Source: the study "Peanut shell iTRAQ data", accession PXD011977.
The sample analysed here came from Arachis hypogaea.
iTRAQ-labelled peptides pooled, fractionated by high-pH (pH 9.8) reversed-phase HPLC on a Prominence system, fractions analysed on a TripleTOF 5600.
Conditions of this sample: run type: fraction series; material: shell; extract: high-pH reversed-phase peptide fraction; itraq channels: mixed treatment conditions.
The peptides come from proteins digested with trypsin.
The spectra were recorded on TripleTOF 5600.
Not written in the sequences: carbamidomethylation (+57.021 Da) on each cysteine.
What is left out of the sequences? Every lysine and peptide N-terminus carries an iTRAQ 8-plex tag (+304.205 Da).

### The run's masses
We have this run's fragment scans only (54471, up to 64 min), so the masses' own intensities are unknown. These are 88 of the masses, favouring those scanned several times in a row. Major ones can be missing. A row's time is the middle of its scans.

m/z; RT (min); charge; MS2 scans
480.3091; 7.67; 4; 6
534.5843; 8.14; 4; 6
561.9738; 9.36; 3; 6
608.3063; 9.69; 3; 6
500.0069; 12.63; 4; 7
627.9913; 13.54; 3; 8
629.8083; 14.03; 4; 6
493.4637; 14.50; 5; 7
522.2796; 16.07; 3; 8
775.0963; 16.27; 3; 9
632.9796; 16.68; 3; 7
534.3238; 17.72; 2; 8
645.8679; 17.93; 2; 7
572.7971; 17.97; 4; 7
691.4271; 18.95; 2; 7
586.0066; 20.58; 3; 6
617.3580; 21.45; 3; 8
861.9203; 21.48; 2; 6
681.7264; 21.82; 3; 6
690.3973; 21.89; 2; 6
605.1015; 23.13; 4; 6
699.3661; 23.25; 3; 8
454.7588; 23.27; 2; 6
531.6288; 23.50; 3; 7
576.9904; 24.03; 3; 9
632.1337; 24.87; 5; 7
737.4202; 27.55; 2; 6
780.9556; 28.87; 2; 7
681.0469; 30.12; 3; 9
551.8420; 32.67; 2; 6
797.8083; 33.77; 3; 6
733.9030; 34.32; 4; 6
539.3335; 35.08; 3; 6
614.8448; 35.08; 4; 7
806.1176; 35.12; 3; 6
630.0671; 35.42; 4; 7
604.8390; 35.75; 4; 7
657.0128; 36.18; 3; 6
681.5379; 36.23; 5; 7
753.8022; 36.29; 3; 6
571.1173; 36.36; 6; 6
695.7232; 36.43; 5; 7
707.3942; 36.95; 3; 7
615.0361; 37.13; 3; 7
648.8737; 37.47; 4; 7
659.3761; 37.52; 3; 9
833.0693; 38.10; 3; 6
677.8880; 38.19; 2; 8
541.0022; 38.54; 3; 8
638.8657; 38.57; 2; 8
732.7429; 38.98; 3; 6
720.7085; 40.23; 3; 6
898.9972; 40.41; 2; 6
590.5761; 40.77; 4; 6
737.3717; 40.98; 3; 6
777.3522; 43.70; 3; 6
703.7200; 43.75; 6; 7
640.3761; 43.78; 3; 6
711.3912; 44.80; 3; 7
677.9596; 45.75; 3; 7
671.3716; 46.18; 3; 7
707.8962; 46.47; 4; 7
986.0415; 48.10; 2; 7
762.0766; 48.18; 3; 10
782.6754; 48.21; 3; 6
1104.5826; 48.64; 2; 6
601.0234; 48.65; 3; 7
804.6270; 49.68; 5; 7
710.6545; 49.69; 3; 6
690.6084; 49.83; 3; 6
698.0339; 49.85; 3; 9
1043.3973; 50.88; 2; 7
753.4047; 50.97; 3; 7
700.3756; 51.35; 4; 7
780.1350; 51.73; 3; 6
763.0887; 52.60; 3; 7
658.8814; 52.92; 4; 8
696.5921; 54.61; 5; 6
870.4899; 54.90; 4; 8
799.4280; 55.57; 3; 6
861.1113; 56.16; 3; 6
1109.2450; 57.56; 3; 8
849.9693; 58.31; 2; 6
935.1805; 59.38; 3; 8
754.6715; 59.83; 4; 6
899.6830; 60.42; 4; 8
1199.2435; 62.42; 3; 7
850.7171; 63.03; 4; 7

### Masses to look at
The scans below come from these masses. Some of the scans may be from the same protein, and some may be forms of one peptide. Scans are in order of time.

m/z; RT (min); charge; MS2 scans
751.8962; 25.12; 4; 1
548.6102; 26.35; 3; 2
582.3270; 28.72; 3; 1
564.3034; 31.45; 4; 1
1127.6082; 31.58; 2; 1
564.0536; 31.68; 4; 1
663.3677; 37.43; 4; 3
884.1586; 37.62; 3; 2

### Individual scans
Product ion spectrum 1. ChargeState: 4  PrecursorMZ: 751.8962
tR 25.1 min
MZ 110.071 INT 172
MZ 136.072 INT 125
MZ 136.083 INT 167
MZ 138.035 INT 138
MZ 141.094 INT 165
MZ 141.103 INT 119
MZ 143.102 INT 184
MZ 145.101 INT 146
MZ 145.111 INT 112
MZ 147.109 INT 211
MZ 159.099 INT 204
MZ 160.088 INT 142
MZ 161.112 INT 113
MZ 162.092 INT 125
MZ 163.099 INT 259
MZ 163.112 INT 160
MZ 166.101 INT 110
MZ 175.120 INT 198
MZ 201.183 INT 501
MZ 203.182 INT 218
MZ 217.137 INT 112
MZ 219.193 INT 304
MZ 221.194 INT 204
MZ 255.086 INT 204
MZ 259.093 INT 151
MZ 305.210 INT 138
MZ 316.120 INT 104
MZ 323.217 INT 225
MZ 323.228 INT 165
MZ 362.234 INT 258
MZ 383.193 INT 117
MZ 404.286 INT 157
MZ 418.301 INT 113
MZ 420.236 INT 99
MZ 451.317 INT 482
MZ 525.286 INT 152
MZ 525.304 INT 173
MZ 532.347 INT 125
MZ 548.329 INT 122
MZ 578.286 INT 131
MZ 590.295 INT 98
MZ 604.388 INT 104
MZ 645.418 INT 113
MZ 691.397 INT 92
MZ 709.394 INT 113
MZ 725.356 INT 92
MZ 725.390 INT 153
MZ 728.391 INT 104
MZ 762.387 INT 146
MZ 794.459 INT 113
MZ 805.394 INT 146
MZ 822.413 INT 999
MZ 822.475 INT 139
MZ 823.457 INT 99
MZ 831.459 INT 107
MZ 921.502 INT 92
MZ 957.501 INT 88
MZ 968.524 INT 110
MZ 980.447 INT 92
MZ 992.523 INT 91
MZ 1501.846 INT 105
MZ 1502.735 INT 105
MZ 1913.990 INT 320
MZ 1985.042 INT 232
Marked peaks: none
ID: no confident match

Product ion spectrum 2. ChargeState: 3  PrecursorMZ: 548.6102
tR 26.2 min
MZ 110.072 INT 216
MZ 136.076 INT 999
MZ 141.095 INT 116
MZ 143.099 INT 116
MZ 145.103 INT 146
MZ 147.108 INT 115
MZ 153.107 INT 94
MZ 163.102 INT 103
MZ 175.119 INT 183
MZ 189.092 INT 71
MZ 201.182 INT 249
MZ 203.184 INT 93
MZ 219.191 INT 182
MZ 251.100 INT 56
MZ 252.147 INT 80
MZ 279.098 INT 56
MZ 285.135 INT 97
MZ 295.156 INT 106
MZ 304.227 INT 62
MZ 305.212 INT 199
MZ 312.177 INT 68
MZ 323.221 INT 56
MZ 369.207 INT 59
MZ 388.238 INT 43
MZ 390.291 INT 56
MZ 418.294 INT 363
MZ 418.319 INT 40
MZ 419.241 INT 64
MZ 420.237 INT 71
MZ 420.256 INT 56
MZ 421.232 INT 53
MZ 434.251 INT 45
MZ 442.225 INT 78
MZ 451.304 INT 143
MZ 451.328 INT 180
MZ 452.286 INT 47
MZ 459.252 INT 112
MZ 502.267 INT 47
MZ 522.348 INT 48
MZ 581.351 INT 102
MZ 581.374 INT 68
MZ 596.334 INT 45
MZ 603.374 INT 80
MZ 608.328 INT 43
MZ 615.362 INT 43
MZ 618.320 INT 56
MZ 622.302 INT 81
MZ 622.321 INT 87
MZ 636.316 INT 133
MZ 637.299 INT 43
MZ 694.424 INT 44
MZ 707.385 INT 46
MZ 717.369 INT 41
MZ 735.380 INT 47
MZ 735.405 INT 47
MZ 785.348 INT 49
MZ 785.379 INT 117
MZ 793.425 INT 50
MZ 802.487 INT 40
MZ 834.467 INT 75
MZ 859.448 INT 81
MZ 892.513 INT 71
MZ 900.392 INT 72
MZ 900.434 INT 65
Marked peaks: 136.076 Y immonium; 418.294 b1; 110.072 H immonium; 305.212 whole tag; 175.119 y1; 785.379 y5; 459.252 y3; 295.156 y2-NH3; 581.351 b2; 859.448 b4; 622.302 y4; 442.225 y3-NH3; 900.392 y6; 312.177 y2
ID: LYYDYYFHR
Assignment confidence: high, 99%

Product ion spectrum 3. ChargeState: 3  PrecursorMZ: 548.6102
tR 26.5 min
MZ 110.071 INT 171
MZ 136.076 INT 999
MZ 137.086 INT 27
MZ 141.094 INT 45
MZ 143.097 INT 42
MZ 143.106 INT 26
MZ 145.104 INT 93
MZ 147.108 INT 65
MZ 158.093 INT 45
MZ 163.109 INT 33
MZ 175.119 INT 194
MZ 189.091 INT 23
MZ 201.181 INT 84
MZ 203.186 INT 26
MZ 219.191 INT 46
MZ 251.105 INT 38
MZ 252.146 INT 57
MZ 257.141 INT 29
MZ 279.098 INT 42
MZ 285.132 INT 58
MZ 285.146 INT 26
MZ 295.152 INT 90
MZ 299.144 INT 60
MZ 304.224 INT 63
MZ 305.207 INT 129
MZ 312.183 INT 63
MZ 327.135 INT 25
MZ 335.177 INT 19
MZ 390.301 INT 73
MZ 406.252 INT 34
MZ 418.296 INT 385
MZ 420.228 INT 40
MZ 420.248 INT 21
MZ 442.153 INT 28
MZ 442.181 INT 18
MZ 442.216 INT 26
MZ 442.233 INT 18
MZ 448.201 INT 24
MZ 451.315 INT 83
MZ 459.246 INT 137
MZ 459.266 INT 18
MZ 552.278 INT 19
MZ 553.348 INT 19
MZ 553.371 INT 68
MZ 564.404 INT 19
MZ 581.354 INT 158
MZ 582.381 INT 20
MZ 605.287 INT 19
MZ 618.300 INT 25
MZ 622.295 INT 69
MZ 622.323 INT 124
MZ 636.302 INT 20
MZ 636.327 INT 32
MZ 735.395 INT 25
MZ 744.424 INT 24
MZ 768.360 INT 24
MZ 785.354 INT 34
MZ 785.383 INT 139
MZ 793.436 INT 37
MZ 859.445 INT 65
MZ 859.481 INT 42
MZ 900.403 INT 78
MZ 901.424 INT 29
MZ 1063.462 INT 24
The same precursor as scan 2 and at about the same time. The peaks in common include scan 2's b1, b2, b4, y1, y2, y3, y5 and y6.
Marked peaks: 136.076 Y immonium; 418.296 b1; 175.119 y1; 110.071 H immonium; 581.354 b2; 785.383 y5; 459.246 y3; 295.152 y2-NH3; 900.403 y6; 390.301 a1; 553.371 a2; 859.445 b4; 312.183 y2; 285.132 FH internal; 158.093 y1-NH3; 279.098 YD internal; 251.105 YD-CO internal; 257.141 FH-CO internal; 442.216 y3-NH3; 327.135 YY internal; 1063.462 y7; 768.360 y5-NH3; 744.424 b3; 448.201 YFH internal; 605.287 y4-NH3
ID: LYYDYYFHR
Assignment confidence: high, 99%

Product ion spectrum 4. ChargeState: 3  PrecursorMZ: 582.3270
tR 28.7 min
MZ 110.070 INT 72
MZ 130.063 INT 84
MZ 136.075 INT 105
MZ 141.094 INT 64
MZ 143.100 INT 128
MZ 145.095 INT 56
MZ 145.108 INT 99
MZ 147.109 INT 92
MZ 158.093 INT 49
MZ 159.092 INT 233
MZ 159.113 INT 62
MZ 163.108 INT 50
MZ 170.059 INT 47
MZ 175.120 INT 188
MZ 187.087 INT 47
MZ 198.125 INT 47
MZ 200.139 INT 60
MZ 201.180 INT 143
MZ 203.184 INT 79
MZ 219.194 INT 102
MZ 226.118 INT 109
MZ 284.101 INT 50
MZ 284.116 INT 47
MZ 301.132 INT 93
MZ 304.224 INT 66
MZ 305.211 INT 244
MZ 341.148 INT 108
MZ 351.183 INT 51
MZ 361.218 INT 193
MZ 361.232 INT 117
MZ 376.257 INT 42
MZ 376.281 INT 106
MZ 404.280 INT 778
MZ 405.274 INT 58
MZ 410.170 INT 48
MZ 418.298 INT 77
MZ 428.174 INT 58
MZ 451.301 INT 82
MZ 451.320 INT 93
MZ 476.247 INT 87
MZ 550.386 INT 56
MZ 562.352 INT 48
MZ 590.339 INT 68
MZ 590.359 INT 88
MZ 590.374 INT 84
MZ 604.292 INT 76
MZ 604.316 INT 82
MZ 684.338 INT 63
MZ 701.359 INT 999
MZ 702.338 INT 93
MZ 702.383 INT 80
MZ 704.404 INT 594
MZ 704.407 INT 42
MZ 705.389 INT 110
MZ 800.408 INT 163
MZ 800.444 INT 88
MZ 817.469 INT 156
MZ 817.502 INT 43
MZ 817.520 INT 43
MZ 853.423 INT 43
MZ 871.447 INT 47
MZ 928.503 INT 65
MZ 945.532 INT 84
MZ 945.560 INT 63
Marked peaks: 701.359 y6; 404.280 b1; 704.404 b3; 305.211 whole tag; 159.092 W immonium; 361.218 y3; 175.120 y1; 226.118 PQ internal; 341.148 PQD internal; 376.281 a1; 301.132 WN internal; 590.359 b2; 476.247 y4; 604.316 y5; 928.503 y8; 945.560 b5; 684.338 y6-NH3; 351.183 y6^2+; 158.093 y1-NH3; 198.125 PQ-CO internal; 817.502 b4
ID: VWNLQVPQDSVR
Assignment confidence: high, 99%

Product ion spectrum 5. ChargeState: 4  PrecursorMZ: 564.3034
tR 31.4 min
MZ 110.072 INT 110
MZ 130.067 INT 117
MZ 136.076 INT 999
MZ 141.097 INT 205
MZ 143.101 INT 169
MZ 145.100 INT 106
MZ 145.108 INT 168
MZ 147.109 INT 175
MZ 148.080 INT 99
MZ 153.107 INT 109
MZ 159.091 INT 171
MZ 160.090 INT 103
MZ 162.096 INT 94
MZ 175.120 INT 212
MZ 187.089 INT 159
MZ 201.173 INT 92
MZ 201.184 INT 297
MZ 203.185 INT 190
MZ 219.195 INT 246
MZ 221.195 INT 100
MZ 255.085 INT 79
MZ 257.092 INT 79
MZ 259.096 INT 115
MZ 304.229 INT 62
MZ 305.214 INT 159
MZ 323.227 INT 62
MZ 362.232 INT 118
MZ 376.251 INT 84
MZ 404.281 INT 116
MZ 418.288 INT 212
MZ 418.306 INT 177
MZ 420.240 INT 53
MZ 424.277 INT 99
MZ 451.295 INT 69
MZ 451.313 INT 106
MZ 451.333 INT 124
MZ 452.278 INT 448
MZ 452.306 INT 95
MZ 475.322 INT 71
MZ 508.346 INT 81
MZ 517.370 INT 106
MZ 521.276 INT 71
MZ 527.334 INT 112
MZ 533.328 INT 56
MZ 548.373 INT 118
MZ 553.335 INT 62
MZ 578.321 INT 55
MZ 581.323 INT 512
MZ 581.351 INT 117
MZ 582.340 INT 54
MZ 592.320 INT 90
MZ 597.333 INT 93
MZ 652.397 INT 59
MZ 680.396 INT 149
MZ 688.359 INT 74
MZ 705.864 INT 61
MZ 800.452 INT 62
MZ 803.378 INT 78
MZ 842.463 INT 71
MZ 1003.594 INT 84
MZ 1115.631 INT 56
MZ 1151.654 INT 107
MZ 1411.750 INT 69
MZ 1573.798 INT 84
Marked peaks: 136.076 Y immonium; 581.323 b2; 452.278 b1; 159.091 W immonium; 680.396 b3; 548.373 y2; 1151.654 y7; 451.313 y1; 424.277 a1; 1573.798 y11; 553.335 a2; 705.864 y10^2+; 652.397 a3
ID: FEVYGSDFGWGRPK at M+1
Assignment confidence: high, 99%

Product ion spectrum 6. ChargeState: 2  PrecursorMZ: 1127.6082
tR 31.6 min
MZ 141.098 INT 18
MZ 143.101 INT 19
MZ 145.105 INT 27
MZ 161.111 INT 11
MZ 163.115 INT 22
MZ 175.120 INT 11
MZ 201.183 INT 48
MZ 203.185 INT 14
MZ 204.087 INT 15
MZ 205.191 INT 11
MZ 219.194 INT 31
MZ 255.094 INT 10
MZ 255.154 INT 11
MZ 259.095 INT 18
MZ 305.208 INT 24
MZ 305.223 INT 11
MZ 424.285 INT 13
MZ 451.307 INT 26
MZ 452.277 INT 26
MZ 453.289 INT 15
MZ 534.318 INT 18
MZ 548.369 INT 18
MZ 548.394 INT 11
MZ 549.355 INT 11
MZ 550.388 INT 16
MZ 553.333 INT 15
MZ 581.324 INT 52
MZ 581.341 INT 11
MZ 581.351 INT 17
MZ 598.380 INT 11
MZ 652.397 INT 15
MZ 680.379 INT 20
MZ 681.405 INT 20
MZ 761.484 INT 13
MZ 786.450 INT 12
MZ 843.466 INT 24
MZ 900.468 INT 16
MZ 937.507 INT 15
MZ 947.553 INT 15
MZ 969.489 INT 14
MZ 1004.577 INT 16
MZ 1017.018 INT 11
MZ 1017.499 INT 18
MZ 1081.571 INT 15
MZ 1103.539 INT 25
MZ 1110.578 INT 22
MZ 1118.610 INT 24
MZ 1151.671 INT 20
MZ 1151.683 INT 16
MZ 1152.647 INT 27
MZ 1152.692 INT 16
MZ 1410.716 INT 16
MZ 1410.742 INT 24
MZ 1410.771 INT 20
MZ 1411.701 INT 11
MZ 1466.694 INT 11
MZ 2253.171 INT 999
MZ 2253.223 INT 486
Marked peaks: 2253.171 prec; 581.324 b2; 451.307 y1; 452.277 b1; 843.466 b4; 305.208 whole tag; 1410.742 y10; 680.379 b3; 1151.671 y7; 548.369 y2; 900.468 b5; 1004.577 y6; 553.333 a2; 652.397 a3; 947.553 y5; 969.489 b6-H2O; 761.484 y4; 424.285 a1
ID: FEVYGSDFGWGRPK at M+1
Assignment confidence: fairly high, 90%

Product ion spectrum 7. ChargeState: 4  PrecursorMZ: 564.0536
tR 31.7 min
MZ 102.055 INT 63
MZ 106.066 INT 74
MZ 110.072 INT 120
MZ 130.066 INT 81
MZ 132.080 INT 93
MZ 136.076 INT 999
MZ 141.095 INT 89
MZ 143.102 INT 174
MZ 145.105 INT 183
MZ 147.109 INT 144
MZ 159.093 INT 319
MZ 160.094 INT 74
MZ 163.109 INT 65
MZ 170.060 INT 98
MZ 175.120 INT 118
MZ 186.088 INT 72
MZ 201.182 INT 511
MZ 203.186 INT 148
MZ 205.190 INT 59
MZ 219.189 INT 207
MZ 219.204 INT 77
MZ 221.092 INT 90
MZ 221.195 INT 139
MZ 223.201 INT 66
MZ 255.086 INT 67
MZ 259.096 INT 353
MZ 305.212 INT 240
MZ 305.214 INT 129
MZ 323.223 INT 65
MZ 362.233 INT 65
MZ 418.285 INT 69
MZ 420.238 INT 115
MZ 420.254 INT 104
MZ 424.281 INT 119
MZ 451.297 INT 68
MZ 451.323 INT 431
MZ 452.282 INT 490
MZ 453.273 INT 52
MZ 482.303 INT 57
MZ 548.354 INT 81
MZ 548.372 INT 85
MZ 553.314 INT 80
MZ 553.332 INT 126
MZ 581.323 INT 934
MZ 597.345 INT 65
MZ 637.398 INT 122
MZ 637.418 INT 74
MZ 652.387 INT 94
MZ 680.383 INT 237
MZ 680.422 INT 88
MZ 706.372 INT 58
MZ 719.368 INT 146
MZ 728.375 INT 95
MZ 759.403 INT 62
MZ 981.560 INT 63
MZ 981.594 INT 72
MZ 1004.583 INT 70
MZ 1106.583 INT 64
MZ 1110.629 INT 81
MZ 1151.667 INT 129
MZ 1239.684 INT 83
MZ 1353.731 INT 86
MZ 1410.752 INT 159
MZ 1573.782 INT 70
Marked peaks: 136.076 Y immonium; 581.323 b2; 452.282 b1; 451.323 y1; 159.093 W immonium; 680.383 b3; 1410.752 y10; 1151.667 y7; 305.214 whole tag; 553.332 a2; 424.281 a1; 652.387 a3; 221.092 YG internal; 1353.731 y9; 548.372 y2; 1573.782 y11; 1004.583 y6; 102.055 E immonium
ID: FEVYGSDFGWGRPK
Assignment confidence: high, 99%

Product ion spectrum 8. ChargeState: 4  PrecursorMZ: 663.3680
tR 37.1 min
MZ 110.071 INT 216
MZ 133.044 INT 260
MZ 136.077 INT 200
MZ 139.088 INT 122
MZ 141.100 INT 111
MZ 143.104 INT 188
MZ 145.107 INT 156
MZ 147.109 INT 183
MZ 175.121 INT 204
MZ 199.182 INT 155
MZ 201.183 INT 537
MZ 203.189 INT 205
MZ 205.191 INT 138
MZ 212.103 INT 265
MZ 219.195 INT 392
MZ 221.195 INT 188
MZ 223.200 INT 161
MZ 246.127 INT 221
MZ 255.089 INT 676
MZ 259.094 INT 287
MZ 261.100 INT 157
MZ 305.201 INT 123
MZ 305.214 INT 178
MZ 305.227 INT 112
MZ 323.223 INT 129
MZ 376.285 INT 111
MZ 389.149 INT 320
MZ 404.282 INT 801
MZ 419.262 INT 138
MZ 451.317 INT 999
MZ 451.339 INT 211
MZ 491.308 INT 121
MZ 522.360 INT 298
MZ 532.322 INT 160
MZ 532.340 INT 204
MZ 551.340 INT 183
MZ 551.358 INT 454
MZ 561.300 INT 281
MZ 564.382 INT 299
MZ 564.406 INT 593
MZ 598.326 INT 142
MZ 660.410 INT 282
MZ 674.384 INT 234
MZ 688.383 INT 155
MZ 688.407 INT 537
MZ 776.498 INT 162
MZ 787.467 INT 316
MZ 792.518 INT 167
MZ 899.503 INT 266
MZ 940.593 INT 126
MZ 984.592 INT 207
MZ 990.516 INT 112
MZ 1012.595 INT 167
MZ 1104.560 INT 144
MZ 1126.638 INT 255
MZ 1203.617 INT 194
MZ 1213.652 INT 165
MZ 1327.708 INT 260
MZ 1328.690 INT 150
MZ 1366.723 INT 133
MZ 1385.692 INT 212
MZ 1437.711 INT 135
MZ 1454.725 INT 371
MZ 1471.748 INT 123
Marked peaks: 451.317 y1; 404.282 b1; 564.406 y2; 688.407 b3; 551.358 b2; 1454.725 b11-H2O; 389.149 CLD internal; 660.410 a3; 899.503 b5; 133.044 C(cam) immonium; 1126.638 b7; 110.071 H immonium; 1385.692 b10; 984.592 a6; 305.214 whole tag; 792.518 y4; 1012.595 b6; 1213.652 b8; 1328.690 b9; 598.326 b8-H2O^2+; 376.285 a1
ID: VFHPNINSN[Deamidated]GSICLDILK
Assignment confidence: medium, 80%
Alternative assignments: VFHPNINSNGSICLDILK at M+1 (very low, 5%)

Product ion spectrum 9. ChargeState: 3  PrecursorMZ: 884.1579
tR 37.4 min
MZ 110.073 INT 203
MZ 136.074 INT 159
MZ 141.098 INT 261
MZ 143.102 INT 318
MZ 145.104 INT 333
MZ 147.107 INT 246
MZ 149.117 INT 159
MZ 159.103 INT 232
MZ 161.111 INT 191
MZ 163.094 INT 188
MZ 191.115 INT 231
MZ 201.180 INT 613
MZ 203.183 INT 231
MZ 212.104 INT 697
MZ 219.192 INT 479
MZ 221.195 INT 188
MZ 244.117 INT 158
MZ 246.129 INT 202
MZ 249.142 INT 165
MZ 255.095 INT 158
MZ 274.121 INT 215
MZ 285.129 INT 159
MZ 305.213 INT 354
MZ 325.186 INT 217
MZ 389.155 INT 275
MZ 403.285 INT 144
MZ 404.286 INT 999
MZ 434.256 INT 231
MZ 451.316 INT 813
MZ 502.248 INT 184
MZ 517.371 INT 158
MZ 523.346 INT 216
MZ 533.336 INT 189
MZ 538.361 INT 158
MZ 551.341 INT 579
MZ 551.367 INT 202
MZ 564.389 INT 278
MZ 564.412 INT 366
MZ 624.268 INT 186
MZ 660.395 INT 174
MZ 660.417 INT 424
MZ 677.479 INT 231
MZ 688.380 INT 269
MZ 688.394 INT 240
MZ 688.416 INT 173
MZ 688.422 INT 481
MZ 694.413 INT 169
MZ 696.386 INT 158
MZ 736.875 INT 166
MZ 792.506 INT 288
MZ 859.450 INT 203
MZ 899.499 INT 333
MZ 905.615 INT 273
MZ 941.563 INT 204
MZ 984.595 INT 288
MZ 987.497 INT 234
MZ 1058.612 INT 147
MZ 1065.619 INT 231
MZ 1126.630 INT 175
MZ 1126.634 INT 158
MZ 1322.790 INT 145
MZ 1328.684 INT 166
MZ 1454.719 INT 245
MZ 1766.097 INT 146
Marked peaks: 404.286 b1; 451.316 y1; 551.341 b2; 660.417 a3; 564.412 y2; 305.213 whole tag; 899.499 b5; 792.506 y4; 905.615 y5; 1454.719 b11-H2O; 987.497 b15^2+; 677.479 y3; 1065.619 y6; 325.186 PNI internal; 523.346 a2; 110.073 H immonium; 533.336 b2-H2O; 1126.630 b7; 688.416 b3; 1328.684 b9; 736.875 b11^2+; 1322.790 y9
ID: VFHPNINSN[Deamidated]GSICLDILK
Assignment confidence: fairly high, 95%

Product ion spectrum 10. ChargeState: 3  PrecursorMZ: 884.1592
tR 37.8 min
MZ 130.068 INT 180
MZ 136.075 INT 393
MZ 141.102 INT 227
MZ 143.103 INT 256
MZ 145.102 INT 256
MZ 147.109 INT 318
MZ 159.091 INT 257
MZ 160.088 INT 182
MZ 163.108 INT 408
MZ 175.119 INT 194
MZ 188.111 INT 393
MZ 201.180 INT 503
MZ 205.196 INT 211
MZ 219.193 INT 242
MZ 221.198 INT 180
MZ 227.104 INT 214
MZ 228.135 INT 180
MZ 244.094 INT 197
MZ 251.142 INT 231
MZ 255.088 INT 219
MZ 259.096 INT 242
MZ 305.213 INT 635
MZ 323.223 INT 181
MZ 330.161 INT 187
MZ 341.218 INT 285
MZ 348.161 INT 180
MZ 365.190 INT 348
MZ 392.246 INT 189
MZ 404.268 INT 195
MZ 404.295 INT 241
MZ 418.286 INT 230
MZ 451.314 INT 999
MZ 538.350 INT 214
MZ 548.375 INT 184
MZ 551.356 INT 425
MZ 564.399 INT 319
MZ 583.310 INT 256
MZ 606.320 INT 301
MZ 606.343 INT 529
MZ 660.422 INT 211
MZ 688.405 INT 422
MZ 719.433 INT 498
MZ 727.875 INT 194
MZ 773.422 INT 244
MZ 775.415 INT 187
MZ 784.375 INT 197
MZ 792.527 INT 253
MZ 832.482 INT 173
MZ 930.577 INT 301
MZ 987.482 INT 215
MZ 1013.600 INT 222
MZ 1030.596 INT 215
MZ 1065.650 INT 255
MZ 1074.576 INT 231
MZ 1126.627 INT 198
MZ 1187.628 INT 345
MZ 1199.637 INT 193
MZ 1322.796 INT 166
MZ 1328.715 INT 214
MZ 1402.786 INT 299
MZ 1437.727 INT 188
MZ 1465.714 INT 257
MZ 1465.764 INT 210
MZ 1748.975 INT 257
The same precursor as scan 9 and at about the same time. Recurring here: scan 9's b3, b7, b15^2+, y1 and y2.
Marked peaks: 451.314 y1; 305.213 whole tag; 551.356 b2; 688.405 b3; 564.399 y2; 987.482 b15^2+; 660.422 a3; 1126.627 b7; 727.875 b11-H2O^2+
ID: VFHPNINSN[Deamidated]GSICLDILK
Assignment confidence: low, 60%
Alternative assignments: VFHPNINSNGSICLDILK at M+1 (very low, 5%)

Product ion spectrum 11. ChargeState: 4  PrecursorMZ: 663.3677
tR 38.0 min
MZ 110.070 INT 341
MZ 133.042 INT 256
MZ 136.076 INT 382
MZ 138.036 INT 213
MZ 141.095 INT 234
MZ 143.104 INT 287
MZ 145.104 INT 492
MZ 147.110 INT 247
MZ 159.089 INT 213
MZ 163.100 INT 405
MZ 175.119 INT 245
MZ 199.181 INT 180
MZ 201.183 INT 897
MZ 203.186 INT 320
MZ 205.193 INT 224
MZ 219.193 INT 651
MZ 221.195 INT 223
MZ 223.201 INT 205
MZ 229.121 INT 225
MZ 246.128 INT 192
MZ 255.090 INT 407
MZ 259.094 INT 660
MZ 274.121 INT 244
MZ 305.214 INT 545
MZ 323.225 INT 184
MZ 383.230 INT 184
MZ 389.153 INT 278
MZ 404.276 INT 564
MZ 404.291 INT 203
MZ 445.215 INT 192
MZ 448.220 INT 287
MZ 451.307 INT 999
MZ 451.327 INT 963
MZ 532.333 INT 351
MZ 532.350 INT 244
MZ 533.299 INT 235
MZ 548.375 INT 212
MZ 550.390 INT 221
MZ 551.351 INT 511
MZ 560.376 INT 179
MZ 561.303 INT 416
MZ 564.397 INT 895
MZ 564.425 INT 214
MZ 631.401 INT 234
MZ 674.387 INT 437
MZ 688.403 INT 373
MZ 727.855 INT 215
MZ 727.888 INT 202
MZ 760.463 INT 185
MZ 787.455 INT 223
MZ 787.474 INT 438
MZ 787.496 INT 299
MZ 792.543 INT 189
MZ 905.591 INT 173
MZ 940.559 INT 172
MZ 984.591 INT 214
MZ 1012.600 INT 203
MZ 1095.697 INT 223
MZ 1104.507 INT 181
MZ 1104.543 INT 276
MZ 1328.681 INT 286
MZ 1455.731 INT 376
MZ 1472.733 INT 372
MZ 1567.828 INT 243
Same neutral mass as scan 9, in a different charge state. Shared peaks include that scan's b1, b2, b3, b9 and y1.
Marked peaks: 451.307 y1; 564.397 y2; 404.276 b1; 551.351 b2; 1455.731 b11-NH3; 688.403 b3; 1472.733 b11; 110.070 H immonium; 1328.681 b9; 133.042 C(cam) immonium; 1567.828 b12-H2O; 727.855 b11-H2O^2+; 905.591 y5
ID: VFHPNINSN[Deamidated]GSICLDILK
Assignment confidence: medium, 70%
Alternative assignments: VFHPNIN[Deamidated]SNGSICLDILK (very low, 15%); VFHPN[Deamidated]INSNGSICLDILK (very low, 10%)

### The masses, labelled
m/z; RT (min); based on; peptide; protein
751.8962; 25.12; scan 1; unassigned; -
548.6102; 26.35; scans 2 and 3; LYYDYYFHR; 4-alpha-glucanotransferase (A0A444YQ95)
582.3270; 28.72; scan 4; VWNLQVPQDSVR; Anthocyanin 5-aromatic acyltransferase (A0A444WMY2)
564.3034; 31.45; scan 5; FEVYGSDFGWGRPK at M+1; Anthocyanin 5-aromatic acyltransferase (A0A444WMY2)
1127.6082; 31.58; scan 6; FEVYGSDFGWGRPK at M+1; Anthocyanin 5-aromatic acyltransferase (A0A444WMY2)
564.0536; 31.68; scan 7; FEVYGSDFGWGRPK; Anthocyanin 5-aromatic acyltransferase (A0A444WMY2)
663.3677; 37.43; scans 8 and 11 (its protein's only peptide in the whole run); VFHPNINSN[Deamidated]GSICLDILK (uncertain); UBC core domain-containing protein (A0A445AMH7) (rests on one peptide)
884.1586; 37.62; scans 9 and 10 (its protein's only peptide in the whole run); VFHPNINSN[Deamidated]GSICLDILK; UBC core domain-containing protein (A0A445AMH7) (rests on one peptide)

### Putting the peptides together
- Scans 4, 5, 6 and 7: 2 peptides of Anthocyanin 5-aromatic acyltransferase (Ahy_Scaffold8g108339, A0A444WMY2). These scans cover residues 236-247 and 395-408 of its 456 residues.